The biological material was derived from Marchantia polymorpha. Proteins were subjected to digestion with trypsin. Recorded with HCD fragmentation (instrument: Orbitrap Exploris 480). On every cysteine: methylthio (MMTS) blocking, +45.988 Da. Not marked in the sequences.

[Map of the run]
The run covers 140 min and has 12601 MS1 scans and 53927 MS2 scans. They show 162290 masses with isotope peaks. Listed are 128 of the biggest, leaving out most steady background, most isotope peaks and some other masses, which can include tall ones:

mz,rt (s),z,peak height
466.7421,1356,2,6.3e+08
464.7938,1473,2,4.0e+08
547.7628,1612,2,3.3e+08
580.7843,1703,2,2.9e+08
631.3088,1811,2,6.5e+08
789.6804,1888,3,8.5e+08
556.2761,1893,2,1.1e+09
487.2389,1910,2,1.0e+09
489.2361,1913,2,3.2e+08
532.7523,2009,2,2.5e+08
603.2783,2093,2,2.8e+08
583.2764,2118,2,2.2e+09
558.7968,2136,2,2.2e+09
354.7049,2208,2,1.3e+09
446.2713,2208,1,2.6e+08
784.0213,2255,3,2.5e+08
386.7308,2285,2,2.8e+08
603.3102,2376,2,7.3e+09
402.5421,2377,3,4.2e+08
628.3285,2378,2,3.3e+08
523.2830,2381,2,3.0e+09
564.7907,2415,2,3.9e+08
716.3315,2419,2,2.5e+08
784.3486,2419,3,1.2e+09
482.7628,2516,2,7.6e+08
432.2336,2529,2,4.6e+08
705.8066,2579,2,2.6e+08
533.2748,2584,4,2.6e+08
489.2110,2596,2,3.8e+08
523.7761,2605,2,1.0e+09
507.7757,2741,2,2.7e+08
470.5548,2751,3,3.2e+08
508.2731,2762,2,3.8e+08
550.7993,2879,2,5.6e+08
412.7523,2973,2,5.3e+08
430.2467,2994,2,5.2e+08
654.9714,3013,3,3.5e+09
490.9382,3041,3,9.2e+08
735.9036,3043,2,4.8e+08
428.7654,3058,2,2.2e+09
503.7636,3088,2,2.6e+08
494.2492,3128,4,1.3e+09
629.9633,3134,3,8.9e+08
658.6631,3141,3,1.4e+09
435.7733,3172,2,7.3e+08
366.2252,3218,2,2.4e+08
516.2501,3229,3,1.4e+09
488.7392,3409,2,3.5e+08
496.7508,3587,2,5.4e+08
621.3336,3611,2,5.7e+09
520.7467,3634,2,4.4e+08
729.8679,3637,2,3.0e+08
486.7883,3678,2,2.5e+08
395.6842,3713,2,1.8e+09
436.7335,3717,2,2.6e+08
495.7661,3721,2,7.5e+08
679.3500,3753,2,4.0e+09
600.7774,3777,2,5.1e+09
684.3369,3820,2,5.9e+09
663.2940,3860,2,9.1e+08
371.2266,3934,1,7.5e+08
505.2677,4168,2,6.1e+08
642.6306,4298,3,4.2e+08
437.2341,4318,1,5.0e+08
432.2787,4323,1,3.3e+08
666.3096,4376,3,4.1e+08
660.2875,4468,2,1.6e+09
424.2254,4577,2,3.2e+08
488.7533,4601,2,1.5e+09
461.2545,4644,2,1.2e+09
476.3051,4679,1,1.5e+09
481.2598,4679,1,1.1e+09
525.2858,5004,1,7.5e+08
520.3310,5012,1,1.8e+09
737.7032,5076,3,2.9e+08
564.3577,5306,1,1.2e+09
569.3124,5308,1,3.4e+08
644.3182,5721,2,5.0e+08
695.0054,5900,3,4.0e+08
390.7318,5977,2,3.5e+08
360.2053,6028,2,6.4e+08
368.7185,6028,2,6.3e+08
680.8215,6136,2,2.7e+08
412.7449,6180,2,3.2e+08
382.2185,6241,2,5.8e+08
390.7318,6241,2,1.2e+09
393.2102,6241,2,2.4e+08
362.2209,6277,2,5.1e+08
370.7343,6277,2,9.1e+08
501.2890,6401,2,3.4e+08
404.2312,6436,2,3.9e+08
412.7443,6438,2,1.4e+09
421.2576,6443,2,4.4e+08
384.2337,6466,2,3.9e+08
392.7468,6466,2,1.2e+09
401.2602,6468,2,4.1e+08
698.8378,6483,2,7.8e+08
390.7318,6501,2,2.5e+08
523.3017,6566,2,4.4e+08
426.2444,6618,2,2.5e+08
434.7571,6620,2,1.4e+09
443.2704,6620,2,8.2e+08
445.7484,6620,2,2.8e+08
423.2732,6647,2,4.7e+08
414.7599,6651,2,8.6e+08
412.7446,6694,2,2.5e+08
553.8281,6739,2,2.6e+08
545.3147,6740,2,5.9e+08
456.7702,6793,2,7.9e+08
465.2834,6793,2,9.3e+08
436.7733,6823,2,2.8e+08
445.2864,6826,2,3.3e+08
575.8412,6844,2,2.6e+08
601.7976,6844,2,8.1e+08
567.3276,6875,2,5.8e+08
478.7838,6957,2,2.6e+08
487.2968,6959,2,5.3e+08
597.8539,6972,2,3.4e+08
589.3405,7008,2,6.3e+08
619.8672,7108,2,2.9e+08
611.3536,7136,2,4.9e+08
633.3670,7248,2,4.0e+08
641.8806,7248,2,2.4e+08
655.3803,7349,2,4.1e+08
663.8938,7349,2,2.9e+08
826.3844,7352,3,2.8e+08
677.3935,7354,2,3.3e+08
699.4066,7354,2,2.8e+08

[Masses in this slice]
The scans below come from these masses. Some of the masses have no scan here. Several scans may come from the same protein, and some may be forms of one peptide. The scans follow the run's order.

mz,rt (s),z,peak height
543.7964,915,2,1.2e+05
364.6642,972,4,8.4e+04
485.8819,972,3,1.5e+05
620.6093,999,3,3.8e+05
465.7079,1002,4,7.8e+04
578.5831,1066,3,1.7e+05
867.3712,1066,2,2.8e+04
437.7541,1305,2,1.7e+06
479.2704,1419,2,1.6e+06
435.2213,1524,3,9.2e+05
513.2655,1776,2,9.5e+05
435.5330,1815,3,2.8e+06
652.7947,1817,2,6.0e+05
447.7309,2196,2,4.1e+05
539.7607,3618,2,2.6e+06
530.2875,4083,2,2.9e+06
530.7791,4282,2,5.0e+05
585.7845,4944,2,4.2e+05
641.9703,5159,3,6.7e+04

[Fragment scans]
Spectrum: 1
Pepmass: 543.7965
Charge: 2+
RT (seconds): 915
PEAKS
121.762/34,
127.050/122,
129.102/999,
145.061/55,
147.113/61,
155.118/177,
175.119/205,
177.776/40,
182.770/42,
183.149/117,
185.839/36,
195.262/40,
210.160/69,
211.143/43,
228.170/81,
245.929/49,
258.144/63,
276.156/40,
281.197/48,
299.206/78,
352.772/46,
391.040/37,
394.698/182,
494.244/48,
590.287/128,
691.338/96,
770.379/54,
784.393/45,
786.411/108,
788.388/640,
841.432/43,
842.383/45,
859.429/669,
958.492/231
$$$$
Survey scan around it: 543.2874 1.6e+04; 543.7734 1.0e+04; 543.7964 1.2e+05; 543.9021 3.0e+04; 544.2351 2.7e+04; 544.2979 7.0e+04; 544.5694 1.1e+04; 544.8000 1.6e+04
Best hit: KVAPTSAAADR [almost certain, 99%]
Protein: C3H1-type domain-containing protein (Mp_1g05400, A0AAF6ALS9)
Peaks accounted for:
175.119 → y1
210.160 → b2-H2O
211.143 → b2-NH3
228.170 → b2
281.197 → b3-H2O
299.206 → b3
394.698 → y8++
590.287 → y6
691.338 → y7
770.379 → y8-H2O
788.388 → y8
859.429 → y9
958.492 → y10

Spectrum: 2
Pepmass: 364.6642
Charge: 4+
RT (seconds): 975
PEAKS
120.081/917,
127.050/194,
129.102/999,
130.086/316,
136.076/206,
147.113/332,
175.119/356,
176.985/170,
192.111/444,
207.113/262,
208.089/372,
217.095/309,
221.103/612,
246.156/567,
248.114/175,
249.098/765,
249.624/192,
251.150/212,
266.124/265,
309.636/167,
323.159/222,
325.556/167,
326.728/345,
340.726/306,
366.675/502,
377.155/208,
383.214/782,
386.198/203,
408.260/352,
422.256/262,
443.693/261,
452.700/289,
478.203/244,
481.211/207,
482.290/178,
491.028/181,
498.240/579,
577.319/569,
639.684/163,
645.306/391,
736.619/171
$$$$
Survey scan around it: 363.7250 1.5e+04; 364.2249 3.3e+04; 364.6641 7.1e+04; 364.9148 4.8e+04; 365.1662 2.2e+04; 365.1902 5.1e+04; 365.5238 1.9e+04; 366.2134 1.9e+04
Best hit: QHQTGGDSFDHAR [almost certain, 99%]
Protein: Uncharacterized protein (AXG93_593s1040, A0A176WP54)
Peaks accounted for:
120.081 → imm F
175.119 → y1
192.111 → y3++
246.156 → y2
248.114 → b4++
249.098 → b2-NH3
249.624 → y4++
266.124 → b2
323.159 → y5++
366.675 → y6++
377.155 → b3-NH3
383.214 → y3
443.693 → y8-H2O++
452.700 → y8++
478.203 → b4-NH3
481.211 → y9++
498.240 → y4
645.306 → y5

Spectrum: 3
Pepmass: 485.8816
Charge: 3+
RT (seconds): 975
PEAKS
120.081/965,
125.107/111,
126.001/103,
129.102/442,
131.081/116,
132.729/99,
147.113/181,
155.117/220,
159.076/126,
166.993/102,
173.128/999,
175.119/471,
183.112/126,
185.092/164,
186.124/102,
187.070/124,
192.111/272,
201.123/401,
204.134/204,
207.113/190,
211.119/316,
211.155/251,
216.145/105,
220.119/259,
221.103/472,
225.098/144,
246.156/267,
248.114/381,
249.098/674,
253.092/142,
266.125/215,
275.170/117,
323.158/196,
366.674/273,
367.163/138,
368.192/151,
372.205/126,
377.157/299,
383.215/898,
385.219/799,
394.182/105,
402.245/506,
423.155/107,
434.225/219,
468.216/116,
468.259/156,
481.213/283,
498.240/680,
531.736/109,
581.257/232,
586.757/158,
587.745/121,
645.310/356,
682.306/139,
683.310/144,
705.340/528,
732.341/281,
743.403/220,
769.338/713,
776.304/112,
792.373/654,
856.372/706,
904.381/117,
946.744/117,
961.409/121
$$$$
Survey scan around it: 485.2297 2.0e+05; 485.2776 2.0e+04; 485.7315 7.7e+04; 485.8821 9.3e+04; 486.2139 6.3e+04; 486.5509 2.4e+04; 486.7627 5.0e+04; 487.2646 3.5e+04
Same neutral mass as scan 2, at another charge and at about the same time. The peaks in common include that scan's y2, y3, y3++, y4, y5, y5++, y6++ and y9++.
Best hit: QHQTGGDSFDHAR [almost certain, 99%]
Protein: Uncharacterized protein (AXG93_593s1040, A0A176WP54)
Peaks accounted for:
120.081 → imm F
175.119 → y1
192.111 → y3++
246.156 → y2
248.114 → b2-H2O
249.098 → b2-NH3
266.125 → b2
323.158 → y5++
366.674 → y6++
377.157 → b3-NH3
383.215 → y3
394.182 → b3
481.213 → y9++
498.240 → y4
531.736 → y10++
586.757 → y11-H2O++
645.310 → y5
732.341 → y6
904.381 → y8
961.409 → y9

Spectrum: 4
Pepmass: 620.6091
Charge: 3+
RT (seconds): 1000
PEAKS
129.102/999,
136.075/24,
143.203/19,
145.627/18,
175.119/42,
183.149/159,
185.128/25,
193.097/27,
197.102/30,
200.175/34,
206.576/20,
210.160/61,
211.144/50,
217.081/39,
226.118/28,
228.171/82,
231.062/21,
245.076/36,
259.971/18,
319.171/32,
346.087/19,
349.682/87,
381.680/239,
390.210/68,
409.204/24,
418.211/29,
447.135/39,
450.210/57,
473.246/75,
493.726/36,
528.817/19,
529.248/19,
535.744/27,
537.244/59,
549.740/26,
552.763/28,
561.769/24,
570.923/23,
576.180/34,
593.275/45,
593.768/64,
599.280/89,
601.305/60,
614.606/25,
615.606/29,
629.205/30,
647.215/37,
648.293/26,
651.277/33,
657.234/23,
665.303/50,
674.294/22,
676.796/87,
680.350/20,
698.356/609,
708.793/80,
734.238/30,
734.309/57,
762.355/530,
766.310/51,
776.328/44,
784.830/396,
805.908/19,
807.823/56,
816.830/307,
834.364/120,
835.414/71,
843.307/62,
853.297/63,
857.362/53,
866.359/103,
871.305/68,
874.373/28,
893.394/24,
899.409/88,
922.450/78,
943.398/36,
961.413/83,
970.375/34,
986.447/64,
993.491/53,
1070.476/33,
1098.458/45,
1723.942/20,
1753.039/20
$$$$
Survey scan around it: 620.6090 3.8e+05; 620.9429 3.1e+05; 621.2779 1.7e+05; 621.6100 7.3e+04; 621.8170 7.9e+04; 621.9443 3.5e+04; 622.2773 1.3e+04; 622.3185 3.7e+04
Best hit: KVTDDDEASHPQM(+15.99)AGSR [almost certain, 99%]
Protein: Uncharacterized protein (AXG93_593s1040, A0A176WP54)
Peaks accounted for:
175.119 → y1
200.175 → a2
210.160 → b2-H2O
211.144 → b2-NH3
228.171 → b2
319.171 → y3
346.087 → internal DDD
349.682 → y7-CH4SO++
381.680 → y7++
390.210 → y4
418.211 → y8-CH4SO++
447.135 → internal TDDD
450.210 → y8++
473.246 → y5-CH4SO
493.726 → y9++
529.248 → y10++
537.244 → y5
549.740 → b10++
561.769 → y11-CH4SO++
593.768 → y11++
599.280 → prec-CH4SO+++
601.305 → y6-CH4SO
614.606 → prec-H2O+++
651.277 → y12++
665.303 → y6
674.294 → b6
676.796 → y13-CH4SO++
698.356 → y7-CH4SO
708.793 → y13++
734.309 → y14-CH4SO++
762.355 → y7
766.310 → y14++
784.830 → y15-CH4SO++
807.823 → y15-H2O++
816.830 → y15++
834.364 → y16-CH4SO++
835.414 → y8-CH4SO
866.359 → y16++
874.373 → b8
899.409 → y8
922.450 → y9-CH4SO
943.398 → b9-H2O
961.413 → b9
986.447 → y9
993.491 → y10-CH4SO
1070.476 → a10
1098.458 → b10

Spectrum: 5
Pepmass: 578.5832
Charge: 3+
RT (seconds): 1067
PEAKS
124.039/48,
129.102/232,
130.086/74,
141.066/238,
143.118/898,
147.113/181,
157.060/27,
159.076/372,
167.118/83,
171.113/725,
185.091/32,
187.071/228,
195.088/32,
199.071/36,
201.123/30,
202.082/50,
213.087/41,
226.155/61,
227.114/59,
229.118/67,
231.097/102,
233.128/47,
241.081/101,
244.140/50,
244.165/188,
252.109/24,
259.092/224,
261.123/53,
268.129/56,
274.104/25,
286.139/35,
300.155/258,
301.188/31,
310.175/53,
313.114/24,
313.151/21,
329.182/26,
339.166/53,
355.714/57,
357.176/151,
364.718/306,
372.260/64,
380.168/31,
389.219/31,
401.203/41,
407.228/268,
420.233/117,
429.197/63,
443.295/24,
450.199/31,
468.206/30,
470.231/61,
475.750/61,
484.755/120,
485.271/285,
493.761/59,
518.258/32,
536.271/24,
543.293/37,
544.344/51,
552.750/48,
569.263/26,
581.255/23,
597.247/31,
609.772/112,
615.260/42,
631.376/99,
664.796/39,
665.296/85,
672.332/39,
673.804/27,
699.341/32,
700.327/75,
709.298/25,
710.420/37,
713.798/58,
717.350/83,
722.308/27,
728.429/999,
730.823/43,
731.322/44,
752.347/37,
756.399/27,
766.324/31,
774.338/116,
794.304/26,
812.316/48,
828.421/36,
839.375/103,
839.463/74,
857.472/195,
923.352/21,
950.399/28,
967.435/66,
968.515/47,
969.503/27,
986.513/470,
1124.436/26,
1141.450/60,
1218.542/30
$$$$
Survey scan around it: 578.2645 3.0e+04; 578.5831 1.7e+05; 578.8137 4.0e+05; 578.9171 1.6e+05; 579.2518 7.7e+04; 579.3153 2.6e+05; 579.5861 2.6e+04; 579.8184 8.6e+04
Best hit: GESNQGGHQSSEEPYK [almost certain, 99%]
Protein: Uncharacterized protein (MARPO_0075s0025, A0A2R6WM17)
Peaks accounted for:
129.102 → y1-H2O
130.086 → y1-NH3
147.113 → y1
159.076 → a2
187.071 → b2
252.109 → internal GGH
274.104 → b3
310.175 → y2
380.168 → internal QGGH
389.219 → y3-H2O
407.228 → y3
518.258 → y4-H2O
536.271 → y4
552.750 → y9++
581.255 → y10++
609.772 → y11++
664.796 → y12-H2O++
673.804 → y12++
722.308 → y13-NH3++
730.823 → y13++
731.322 → y13++ 13C
752.347 → y6
774.338 → y14++
839.375 → y7
950.399 → y8-NH3
967.435 → y8
1218.542 → y11

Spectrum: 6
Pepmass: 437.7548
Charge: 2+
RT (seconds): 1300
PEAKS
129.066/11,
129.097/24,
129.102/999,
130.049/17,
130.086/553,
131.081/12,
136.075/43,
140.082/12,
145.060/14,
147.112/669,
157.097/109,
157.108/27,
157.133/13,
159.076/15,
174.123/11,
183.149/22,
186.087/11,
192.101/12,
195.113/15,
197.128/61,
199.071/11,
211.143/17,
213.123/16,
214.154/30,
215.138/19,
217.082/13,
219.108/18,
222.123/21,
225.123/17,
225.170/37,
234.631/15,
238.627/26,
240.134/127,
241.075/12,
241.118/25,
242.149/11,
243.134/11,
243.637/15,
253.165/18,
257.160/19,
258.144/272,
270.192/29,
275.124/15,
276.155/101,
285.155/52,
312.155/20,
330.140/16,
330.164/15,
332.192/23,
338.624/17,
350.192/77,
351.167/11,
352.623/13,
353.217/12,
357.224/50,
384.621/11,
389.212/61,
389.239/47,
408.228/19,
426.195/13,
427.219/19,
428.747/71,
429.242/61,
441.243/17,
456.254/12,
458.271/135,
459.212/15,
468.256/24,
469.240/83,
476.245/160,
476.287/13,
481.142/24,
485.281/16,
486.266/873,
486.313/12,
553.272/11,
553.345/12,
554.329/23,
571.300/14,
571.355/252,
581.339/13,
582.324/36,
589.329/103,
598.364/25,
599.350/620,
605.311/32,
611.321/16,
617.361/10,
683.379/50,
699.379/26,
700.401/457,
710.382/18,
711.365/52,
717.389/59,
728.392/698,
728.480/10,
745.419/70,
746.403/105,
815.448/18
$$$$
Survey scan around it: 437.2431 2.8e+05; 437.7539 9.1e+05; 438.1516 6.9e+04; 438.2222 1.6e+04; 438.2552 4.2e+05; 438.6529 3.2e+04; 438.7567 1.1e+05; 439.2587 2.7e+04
Best hit: RISELEK [highly likely, 90%]
Protein: Exocyst complex component Sec10 (AXG93_1860s1140, A0A176VHB3)
Peaks accounted for:
129.102 → y1-H2O
130.086 → y1-NH3
147.112 → y1
199.071 → internal SE-H2O
215.138 → internal EL-CO
217.082 → internal SE
225.123 → internal EL-H2O
234.631 → b4-H2O++
243.134 → internal EL
243.637 → b4++
253.165 → b2-NH3
258.144 → y2-H2O
270.192 → b2
276.155 → y2
312.155 → internal ISE-H2O
330.164 → internal ISE
357.224 → b3
389.239 → y3
428.747 → prec-H2O++
429.242 → prec-NH3++
458.271 → a4
468.256 → b4-H2O
469.240 → b4-NH3
486.266 → b4
571.355 → a5
581.339 → b5-H2O
582.324 → b5-NH3
599.350 → b5
605.311 → y5
700.401 → a6
710.382 → b6-H2O
711.365 → b6-NH3
728.392 → b6

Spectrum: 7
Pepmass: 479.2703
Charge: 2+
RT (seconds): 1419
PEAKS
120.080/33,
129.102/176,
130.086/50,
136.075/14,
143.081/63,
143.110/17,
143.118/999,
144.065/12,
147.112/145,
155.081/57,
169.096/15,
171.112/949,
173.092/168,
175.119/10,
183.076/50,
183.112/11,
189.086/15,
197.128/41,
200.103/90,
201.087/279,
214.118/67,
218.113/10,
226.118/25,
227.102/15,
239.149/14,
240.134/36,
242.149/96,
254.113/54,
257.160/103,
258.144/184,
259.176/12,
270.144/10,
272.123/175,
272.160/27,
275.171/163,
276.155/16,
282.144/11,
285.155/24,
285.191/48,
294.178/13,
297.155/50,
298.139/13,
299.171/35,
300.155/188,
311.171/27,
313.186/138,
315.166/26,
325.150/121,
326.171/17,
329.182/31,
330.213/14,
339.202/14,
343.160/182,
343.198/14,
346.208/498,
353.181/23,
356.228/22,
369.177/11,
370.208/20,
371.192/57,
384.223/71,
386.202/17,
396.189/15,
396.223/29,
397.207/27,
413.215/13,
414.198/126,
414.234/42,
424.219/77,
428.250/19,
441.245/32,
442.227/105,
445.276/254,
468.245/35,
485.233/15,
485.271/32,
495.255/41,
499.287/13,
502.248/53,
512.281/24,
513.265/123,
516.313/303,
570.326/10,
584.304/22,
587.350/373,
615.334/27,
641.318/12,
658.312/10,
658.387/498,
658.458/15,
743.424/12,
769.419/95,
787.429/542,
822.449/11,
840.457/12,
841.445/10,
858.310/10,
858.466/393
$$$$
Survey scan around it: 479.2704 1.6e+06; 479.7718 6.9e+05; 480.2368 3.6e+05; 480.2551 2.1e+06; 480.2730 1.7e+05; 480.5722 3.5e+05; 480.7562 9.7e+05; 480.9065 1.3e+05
Best hit: VAEAAAVAQK [almost certain, 99%]
Protein: Exocyst complex component Sec10 (AXG93_1860s1140, A0A176VHB3)
Peaks accounted for:
129.102 → y1-H2O
130.086 → y1-NH3
143.081 → internal AA
143.118 → a2
147.112 → y1
171.112 → b2
173.092 → internal AE-CO
183.076 → internal AE-H2O
200.103 → internal AQ
201.087 → internal AE
214.118 → internal AAA
242.149 → internal AAV
254.113 → internal AEA-H2O
257.160 → y2-H2O
258.144 → y2-NH3
272.123 → internal AEA
272.160 → a3
275.171 → y2
282.144 → b3-H2O
294.178 → y6++
299.171 → internal VAQ
300.155 → b3
313.186 → internal AAAV
329.182 → y3-NH3
343.160 → internal AEAA
343.198 → a4
346.208 → y3
353.181 → b4-H2O
370.208 → internal AVAQ
371.192 → b4
414.234 → a5
424.219 → b5-H2O
428.250 → y4-NH3
442.227 → b5
445.276 → y4
485.271 → a6
495.255 → b6-H2O
499.287 → y5-NH3
513.265 → b6
516.313 → y5
570.326 → y6-NH3
587.350 → y6
658.387 → y7
769.419 → y8-H2O
787.429 → y8
840.457 → y9-H2O
841.445 → y9-NH3
858.466 → y9

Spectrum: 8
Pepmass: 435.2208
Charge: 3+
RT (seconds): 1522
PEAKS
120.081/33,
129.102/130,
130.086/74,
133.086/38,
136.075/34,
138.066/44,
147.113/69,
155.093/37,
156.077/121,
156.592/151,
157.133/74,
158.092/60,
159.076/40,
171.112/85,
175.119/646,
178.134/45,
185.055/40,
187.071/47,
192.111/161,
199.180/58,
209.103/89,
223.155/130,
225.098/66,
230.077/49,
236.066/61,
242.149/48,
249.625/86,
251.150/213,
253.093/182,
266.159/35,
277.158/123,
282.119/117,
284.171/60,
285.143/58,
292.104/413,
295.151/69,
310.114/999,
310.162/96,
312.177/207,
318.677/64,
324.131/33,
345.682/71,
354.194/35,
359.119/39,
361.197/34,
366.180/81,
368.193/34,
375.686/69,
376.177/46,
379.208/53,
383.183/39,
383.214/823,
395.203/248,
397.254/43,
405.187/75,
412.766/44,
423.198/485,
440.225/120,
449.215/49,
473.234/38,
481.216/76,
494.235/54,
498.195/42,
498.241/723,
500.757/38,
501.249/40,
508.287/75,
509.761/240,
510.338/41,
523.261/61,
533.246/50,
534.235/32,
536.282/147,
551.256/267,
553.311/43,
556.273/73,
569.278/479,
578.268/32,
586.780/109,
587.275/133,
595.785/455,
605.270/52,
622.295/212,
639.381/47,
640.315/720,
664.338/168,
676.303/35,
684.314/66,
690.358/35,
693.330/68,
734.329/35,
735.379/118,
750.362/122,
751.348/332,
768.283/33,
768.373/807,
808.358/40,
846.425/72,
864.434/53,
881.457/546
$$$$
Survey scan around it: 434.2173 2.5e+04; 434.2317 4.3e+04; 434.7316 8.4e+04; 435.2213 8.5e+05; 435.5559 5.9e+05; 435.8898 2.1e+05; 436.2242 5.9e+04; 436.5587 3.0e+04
Best hit: IGDHLQAADAHR [almost certain, 99%]
Protein: Exocyst complex component Sec10 (AXG93_1860s1140, A0A176VHB3)
Peaks accounted for:
156.592 → y2++
158.092 → y1-NH3
159.076 → internal AD-CO
171.112 → b2
175.119 → y1
187.071 → internal AD
192.111 → y3++
209.103 → internal AH
223.155 → internal HL-CO
225.098 → internal DH-CO
242.149 → internal LQ
249.625 → y4++
251.150 → internal HL
253.093 → internal DH
285.143 → y5++
295.151 → y2-NH3
310.114 → internal GDH
312.177 → y2
324.131 → internal DAH
368.193 → b7++
375.686 → y7-H2O++
376.177 → y7-NH3++
379.208 → internal HLQ
383.214 → y3
395.203 → a4
405.187 → b4-H2O
423.198 → b4
481.216 → y4-NH3
494.235 → internal DHLQ
498.241 → y4
500.757 → y9-H2O++
501.249 → y9-NH3++
508.287 → a5
509.761 → y9++
536.282 → b5
569.278 → y5
586.780 → y11-H2O++
587.275 → y11-NH3++
595.785 → y11++
640.315 → y6
664.338 → b6
735.379 → b7
750.362 → y7-H2O
751.348 → y7-NH3
768.373 → y7
864.434 → y8-NH3
881.457 → y8

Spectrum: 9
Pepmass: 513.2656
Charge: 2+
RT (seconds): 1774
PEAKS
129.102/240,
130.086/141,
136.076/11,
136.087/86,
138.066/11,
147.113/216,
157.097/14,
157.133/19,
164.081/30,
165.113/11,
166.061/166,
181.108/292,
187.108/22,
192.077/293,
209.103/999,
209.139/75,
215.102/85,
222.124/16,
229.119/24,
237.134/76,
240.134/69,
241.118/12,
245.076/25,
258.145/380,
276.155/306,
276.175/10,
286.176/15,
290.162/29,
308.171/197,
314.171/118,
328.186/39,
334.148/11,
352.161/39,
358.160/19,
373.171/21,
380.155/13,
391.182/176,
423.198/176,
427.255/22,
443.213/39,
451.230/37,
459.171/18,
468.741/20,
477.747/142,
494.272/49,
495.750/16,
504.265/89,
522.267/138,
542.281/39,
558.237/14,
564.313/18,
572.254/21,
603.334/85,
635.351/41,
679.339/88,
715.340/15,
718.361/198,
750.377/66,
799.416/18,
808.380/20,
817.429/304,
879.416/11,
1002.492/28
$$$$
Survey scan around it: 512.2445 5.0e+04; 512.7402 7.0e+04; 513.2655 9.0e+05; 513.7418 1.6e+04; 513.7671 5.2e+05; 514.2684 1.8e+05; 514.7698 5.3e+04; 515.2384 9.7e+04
Best hit: AHVDVIDEK [almost certain, 99%]
Protein: plastoquinol--plastocyanin reductase (AXG93_3384s1660, A0A176WH77)
Peaks accounted for:
129.102 → y1-H2O
130.086 → y1-NH3
147.113 → y1
181.108 → a2
187.108 → internal VD-CO
209.103 → b2
209.139 → internal HV-CO
215.102 → internal VD
229.119 → internal ID
237.134 → internal HV
245.076 → internal DE
258.145 → y2-H2O
276.155 → y2
290.162 → b3-H2O
308.171 → b3
314.171 → internal VDV
328.186 → internal DVI
352.161 → internal HVD
358.160 → internal IDE
373.171 → y3-H2O
391.182 → y3
423.198 → b4
427.255 → internal VDVI
443.213 → internal DVID
451.230 → internal HVDV
468.741 → y8-H2O++
477.747 → y8++
494.272 → a5
504.265 → y4
522.267 → b5
603.334 → y5
635.351 → b6
718.361 → y6
750.377 → b7
799.416 → y7-H2O
817.429 → y7
879.416 → b8

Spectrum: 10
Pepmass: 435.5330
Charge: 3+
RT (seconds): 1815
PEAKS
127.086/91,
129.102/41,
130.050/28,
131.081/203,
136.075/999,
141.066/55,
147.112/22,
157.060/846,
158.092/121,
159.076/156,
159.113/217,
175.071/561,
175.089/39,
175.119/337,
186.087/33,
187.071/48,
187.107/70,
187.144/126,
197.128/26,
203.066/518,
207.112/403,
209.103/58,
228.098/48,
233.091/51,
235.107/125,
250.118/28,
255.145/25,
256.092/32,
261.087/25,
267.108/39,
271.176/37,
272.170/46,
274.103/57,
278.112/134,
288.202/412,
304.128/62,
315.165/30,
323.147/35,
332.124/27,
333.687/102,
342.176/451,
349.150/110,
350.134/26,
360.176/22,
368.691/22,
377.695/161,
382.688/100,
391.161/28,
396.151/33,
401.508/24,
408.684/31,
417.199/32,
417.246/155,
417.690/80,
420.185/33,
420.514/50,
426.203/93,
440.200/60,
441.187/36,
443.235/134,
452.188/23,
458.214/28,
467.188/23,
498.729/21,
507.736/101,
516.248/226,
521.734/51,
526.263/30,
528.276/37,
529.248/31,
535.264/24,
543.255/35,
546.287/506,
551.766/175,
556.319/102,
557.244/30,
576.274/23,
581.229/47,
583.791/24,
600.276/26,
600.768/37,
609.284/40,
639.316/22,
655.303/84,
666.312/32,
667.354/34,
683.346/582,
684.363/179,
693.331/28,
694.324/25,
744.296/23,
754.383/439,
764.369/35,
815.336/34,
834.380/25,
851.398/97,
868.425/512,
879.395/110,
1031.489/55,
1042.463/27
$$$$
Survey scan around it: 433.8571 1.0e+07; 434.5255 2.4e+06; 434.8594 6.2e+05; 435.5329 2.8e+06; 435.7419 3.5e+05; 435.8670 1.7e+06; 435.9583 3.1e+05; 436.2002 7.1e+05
Best hit: SDAYNAHEEIR [almost certain, 99%]
Protein: Uncharacterized protein (AXG93_593s1040, A0A176WP54)
Peaks accounted for:
136.075 → imm Y
158.092 → y1-NH3
159.076 → internal DA-CO
175.071 → a2
175.119 → y1
186.087 → internal NA
187.071 → internal DA
203.066 → b2
207.112 → internal AY-CO
209.103 → internal AH
235.107 → internal AY
250.118 → internal YN-CO
256.092 → b3-H2O
267.108 → internal HE
271.176 → y2-NH3
274.103 → b3
278.112 → internal YN
288.202 → y2
323.147 → internal NAH
342.176 → y5++
349.150 → internal AYN
350.134 → internal DAY
368.691 → y6-H2O++
377.695 → y6++
396.151 → internal HEE
417.246 → y3
420.185 → internal AYNA
426.203 → y7-NH3++
452.188 → internal NAHE
467.188 → internal AHEE
507.736 → y8-NH3++
516.248 → y8++
528.276 → y4-H2O
543.255 → y9-NH3++
546.287 → y4
551.766 → y9++
600.276 → y10-H2O++
600.768 → y10-NH3++
609.284 → y10++
683.346 → y5
754.383 → y6
851.398 → y7-NH3
868.425 → y7
1031.489 → y8

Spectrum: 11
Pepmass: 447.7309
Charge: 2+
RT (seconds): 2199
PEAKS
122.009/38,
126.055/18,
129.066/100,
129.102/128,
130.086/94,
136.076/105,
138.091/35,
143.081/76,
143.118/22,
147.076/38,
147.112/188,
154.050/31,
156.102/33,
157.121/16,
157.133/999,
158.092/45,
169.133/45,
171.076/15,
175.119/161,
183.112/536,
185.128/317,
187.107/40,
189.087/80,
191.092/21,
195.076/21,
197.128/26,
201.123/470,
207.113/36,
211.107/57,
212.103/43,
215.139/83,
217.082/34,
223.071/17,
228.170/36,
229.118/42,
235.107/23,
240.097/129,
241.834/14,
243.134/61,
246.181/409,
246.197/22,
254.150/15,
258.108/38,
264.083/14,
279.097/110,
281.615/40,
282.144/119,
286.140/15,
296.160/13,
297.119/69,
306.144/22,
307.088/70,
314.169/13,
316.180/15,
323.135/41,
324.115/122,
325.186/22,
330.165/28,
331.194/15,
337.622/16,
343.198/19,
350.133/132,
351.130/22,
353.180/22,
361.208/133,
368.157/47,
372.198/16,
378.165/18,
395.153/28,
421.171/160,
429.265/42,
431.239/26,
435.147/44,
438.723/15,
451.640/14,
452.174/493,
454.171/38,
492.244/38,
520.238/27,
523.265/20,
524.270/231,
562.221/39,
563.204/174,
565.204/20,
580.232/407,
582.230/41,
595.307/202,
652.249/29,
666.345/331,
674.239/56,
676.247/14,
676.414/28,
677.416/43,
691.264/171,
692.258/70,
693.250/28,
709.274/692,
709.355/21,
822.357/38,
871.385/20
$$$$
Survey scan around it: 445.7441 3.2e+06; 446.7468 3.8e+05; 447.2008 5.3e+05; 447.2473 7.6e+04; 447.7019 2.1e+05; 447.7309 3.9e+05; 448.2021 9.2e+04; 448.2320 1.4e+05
Best hit: EVAAYDVK [almost certain, 99%]
Protein: Exocyst complex component Sec10 (AXG93_1860s1140, A0A176VHB3)
Peaks accounted for:
129.102 → y1-H2O
130.086 → y1-NH3
136.076 → imm Y
147.112 → y1
201.123 → a2
211.107 → b2-H2O
228.170 → y2-H2O
229.118 → b2
246.181 → y2
282.144 → b3-H2O
306.144 → internal AAY
343.198 → y3-H2O
350.133 → internal AYD
353.180 → b4-H2O
361.208 → y3
378.165 → internal YDV
421.171 → internal AAYD
438.723 → prec-H2O++
524.270 → y4
595.307 → y5
666.345 → y6
Probably mixed in: ALEQGACR (2+, m/z 447.20): y1 175.119, b2 185.128, b3 314.169, y2 324.115, y3 395.153, y4 452.174, y5 580.232, y6 709.274, y7 822.357

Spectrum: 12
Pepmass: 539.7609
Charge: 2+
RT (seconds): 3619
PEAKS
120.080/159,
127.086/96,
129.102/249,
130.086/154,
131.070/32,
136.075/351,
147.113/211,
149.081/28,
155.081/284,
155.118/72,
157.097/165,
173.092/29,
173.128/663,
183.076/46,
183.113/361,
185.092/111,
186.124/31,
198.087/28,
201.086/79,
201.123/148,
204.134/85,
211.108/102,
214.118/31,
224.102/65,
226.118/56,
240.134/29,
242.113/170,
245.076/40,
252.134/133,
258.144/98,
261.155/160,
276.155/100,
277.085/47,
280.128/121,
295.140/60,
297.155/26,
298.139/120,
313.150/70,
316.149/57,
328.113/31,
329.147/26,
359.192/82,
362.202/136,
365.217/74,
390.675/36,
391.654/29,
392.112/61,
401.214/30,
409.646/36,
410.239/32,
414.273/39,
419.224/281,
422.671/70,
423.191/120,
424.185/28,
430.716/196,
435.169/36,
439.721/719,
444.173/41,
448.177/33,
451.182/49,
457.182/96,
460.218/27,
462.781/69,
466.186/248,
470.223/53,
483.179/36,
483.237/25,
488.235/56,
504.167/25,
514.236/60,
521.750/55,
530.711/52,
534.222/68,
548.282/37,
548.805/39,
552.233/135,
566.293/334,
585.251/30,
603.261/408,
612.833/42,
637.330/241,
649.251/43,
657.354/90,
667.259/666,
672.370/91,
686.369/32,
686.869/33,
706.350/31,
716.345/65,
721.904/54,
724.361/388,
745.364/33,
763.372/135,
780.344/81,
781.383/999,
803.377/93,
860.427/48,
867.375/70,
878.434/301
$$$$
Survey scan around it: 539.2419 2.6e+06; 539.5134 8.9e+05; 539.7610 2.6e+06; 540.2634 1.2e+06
Best hit: (+42.01)-ASPGSAFGTGGK [almost certain, 99%]
Protein: Uncharacterized protein (AXG93_593s1040, A0A176WP54)
Peaks accounted for:
120.080 → imm F
127.086 → internal PG-CO
129.102 → y1-H2O
130.086 → y1-NH3
147.113 → y1
155.081 → internal PG
157.097 → internal SP-CO
173.092 → a2
183.076 → b2-H2O
185.092 → internal SP
186.124 → y2-H2O
201.086 → b2
204.134 → y2
224.102 → internal SPG-H2O
242.113 → internal SPG
261.155 → y3
280.128 → b3-H2O
298.139 → b3
313.150 → internal PGSA
329.147 → internal SPGS
362.202 → y4
401.214 → y5-H2O
419.224 → y5
424.185 → b5-H2O
430.716 → y10-H2O++
439.721 → y10++
460.218 → internal PGSAF
483.237 → y11++
548.282 → y6-H2O
566.293 → y6
637.330 → y7
706.350 → y8-H2O
724.361 → y8
763.372 → y9-H2O
781.383 → y9
860.427 → y10-H2O
878.434 → y10

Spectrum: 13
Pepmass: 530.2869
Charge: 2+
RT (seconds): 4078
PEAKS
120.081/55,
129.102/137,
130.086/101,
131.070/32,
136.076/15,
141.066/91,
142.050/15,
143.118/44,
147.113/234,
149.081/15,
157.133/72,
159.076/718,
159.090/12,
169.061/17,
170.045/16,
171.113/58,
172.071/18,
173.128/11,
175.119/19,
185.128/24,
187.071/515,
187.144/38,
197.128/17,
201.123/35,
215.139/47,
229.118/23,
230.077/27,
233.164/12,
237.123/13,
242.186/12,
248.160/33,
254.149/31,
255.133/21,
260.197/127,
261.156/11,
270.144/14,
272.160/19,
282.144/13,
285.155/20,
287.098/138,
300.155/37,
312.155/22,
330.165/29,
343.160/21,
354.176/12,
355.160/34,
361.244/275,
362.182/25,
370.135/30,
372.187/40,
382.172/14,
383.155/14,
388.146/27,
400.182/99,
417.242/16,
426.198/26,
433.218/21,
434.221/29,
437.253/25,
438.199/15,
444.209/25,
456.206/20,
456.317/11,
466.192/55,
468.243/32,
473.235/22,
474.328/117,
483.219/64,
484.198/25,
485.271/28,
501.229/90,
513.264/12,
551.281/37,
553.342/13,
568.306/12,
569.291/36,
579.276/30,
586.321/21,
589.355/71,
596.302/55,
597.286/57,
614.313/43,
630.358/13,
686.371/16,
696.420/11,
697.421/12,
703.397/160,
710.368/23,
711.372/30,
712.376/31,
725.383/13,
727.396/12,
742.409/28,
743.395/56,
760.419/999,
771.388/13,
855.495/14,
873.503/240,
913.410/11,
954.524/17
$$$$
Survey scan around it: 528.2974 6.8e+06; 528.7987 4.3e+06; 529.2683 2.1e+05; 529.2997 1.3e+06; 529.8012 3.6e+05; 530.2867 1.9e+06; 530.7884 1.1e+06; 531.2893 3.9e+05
Best hit: DALGNDITLK [almost certain, 99%]
Protein: plastoquinol--plastocyanin reductase (AXG93_3384s1660, A0A176WH77)
Peaks accounted for:
129.102 → y1-H2O
130.086 → y1-NH3
143.118 → internal LG-CO
147.113 → y1
157.133 → internal AL-CO
159.076 → a2
169.061 → b2-H2O
171.113 → internal LG
172.071 → internal GN
185.128 → internal AL
187.071 → b2
187.144 → internal IT-CO
197.128 → internal IT-H2O
201.123 → internal DI-CO
215.139 → internal IT
229.118 → internal DI
230.077 → internal ND
242.186 → y2-H2O
260.197 → y2
272.160 → a3
282.144 → b3-H2O
285.155 → internal LGN
287.098 → internal GND
300.155 → b3
312.155 → internal DIT-H2O
330.165 → internal DIT
343.160 → internal NDI
361.244 → y3
400.182 → internal LGND
437.253 → y8++
444.209 → internal NDIT
456.317 → y4-H2O
474.328 → y4
589.355 → y5
686.371 → y6-NH3
703.397 → y6
742.409 → y7-H2O
743.395 → y7-NH3
760.419 → y7
855.495 → y8-H2O
873.503 → y8

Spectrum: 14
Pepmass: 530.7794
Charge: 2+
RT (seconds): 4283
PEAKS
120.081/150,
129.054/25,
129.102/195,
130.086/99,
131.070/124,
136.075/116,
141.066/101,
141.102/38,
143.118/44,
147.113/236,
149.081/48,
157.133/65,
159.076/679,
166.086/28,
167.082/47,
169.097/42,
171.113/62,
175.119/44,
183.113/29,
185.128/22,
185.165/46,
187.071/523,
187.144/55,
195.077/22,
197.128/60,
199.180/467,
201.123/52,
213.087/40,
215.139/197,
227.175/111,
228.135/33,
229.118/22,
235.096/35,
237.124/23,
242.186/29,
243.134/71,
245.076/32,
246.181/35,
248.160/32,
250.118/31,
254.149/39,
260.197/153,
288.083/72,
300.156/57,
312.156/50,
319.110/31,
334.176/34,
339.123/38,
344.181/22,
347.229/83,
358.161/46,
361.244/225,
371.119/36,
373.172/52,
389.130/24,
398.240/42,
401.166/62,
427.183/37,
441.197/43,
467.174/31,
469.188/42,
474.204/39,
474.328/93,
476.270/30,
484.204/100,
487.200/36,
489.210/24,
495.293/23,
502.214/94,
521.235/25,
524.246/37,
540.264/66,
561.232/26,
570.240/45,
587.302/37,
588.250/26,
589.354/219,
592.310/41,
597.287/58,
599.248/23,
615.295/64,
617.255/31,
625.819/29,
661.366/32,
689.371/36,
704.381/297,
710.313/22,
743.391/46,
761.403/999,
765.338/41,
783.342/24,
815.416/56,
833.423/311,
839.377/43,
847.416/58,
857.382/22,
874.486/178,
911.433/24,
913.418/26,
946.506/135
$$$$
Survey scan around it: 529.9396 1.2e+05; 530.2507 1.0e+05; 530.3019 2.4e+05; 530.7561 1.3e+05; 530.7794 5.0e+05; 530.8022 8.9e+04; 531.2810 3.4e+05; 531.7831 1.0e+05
Compared with scan 13, this peptide measures about 0.99 Da heavier. Shared peaks include scan 13's b2, b3, y1, y2, y3, y4 and y5. Moved by the same mass: scan 13's y6 to 704.381, y7 to 761.403, y8 to 874.486.
Best hit: DALGN(+0.98)DITLK [almost certain, 99%]
Protein: plastoquinol--plastocyanin reductase (AXG93_3384s1660, A0A176WH77)
Peaks accounted for:
129.102 → y1-H2O
130.086 → y1-NH3
143.118 → internal LG-CO
147.113 → y1
157.133 → internal AL-CO
159.076 → a2
171.113 → internal LG
185.128 → internal AL
187.071 → b2
187.144 → internal IT-CO
197.128 → internal IT-H2O
201.123 → internal DI-CO
215.139 → internal IT
229.118 → internal DI
242.186 → y2-H2O
260.197 → y2
288.083 → internal GN(+0.98)D
300.156 → b3
344.181 → y6-NH3++
361.244 → y3
401.166 → internal LGN(+0.98)D
474.328 → y4
589.354 → y5
704.381 → y6
743.391 → y7-H2O
761.403 → y7
874.486 → y8

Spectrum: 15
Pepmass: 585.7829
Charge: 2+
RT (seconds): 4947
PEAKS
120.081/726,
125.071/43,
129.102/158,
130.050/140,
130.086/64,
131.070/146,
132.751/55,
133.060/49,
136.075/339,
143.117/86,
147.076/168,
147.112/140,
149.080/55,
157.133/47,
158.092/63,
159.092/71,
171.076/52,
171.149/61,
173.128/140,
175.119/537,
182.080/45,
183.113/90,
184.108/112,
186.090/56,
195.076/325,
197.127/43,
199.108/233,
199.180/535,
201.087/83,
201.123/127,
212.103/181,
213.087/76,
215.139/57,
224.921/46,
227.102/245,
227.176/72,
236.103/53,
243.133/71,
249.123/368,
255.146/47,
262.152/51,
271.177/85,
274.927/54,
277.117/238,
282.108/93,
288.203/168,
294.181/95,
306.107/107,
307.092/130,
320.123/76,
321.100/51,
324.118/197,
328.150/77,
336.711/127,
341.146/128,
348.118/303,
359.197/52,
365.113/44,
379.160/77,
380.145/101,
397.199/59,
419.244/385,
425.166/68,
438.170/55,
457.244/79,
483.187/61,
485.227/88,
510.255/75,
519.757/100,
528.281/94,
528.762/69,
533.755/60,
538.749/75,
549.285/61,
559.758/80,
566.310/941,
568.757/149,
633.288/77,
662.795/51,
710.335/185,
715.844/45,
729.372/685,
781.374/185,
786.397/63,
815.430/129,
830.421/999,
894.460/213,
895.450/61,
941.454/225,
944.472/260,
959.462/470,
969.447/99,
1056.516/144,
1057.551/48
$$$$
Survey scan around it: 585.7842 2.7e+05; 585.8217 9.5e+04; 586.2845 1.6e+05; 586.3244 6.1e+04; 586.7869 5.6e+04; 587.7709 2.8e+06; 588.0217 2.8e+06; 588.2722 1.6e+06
Best hit: NPETYFMIR [almost certain, 99%]
Protein: Uncharacterized protein (AXG93_593s1040, A0A176WP54)
Peaks accounted for:
120.081 → imm F
136.075 → imm Y
158.092 → y1-NH3
175.119 → y1
184.108 → a2
195.076 → b2-NH3
199.108 → internal PE-CO
212.103 → b2
227.102 → internal PE
271.177 → y2-NH3
288.203 → y2
324.118 → b3-NH3
328.150 → internal PET
341.146 → b3
419.244 → y3
425.166 → b4-NH3
519.757 → y8-H2O++
528.762 → y8++
549.285 → y4-NH3
566.310 → y4
729.372 → y5
830.421 → y6
941.454 → y7-H2O
959.462 → y7
1056.516 → y8

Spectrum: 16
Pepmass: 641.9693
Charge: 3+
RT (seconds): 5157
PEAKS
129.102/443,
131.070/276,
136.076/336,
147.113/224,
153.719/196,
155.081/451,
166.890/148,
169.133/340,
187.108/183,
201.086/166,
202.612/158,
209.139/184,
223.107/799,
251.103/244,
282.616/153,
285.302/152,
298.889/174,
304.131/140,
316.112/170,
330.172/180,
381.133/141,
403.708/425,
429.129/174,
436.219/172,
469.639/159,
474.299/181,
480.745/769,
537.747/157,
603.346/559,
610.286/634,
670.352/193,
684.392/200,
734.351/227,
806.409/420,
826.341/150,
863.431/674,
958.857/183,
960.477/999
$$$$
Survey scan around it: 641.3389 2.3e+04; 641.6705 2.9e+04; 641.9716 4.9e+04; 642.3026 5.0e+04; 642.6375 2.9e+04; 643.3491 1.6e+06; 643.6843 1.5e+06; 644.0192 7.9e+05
Best hit: SYAEDDLGLPGPVSSSAMK [highly likely, 90%]
Protein: Exocyst complex component Sec10 (AXG93_1860s1140, A0A176VHB3)
Peaks accounted for:
129.102 → y1-H2O
136.076 → imm Y
147.113 → y1
155.081 → internal PG
187.108 → internal VS
201.086 → internal AE
223.107 → a2
251.103 → b2
304.131 → b3-H2O
316.112 → internal AED
403.708 → y8++
436.219 → y4
480.745 → y10++
610.286 → y6
806.409 → y8
863.431 → y9
960.477 → y10

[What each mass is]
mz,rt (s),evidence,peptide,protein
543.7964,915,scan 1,KVAPTSAAADR,C3H1-type domain-containing protein (A0AAF6ALS9)
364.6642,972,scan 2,QHQTGGDSFDHAR,Uncharacterized protein (A0A176WP54)
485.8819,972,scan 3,QHQTGGDSFDHAR,Uncharacterized protein (A0A176WP54)
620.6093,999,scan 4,KVTDDDEASHPQM(+15.99)AGSR,Uncharacterized protein (A0A176WP54)
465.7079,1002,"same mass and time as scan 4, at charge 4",KVTDDDEASHPQM(+15.99)AGSR,Uncharacterized protein (A0A176WP54)
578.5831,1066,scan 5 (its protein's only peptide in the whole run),GESNQGGHQSSEEPYK,Uncharacterized protein (A0A2R6WM17) (rests on one peptide)
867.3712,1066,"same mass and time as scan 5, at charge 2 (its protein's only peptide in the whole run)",GESNQGGHQSSEEPYK,Uncharacterized protein (A0A2R6WM17) (rests on one peptide)
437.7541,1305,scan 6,RISELEK,Exocyst complex component Sec10 (A0A176VHB3)
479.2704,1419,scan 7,VAEAAAVAQK,Exocyst complex component Sec10 (A0A176VHB3)
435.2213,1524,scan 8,IGDHLQAADAHR,Exocyst complex component Sec10 (A0A176VHB3)
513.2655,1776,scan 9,AHVDVIDEK,plastoquinol--plastocyanin reductase (A0A176WH77)
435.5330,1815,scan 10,SDAYNAHEEIR,Uncharacterized protein (A0A176WP54)
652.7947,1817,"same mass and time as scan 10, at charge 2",SDAYNAHEEIR,Uncharacterized protein (A0A176WP54)
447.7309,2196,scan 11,EVAAYDVK,Exocyst complex component Sec10 (A0A176VHB3)
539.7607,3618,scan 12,(+42.01)-ASPGSAFGTGGK,Uncharacterized protein (A0A176WP54)
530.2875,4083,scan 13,DALGNDITLK,plastoquinol--plastocyanin reductase (A0A176WH77)
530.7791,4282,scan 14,DALGN(+0.98)DITLK,plastoquinol--plastocyanin reductase (A0A176WH77)
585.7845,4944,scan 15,NPETYFMIR,Uncharacterized protein (A0A176WP54)
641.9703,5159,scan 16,SYAEDDLGLPGPVSSSAMK,Exocyst complex component Sec10 (A0A176VHB3)

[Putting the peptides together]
- Scans 2, 3, 4, 10, 12 and 15: 5 peptides of Uncharacterized protein (AXG93_593s1040, A0A176WP54). These scans cover residues 2-13, 129-145, 251-263, 484-492 and 533-543 of its 1183 residues.
- Scans 6, 7, 8, 11 and 16: 5 peptides of Exocyst complex component Sec10 (AXG93_1860s1140, A0A176VHB3). These scans cover residues 211-218, 222-228, 254-265, 301-310 and 313-331 of its 963 residues.
- Scans 9, 13 and 14: 2 peptides of plastoquinol--plastocyanin reductase (AXG93_3384s1660, A0A176WH77). These scans cover residues 107-116 and 200-208 of its 254 residues.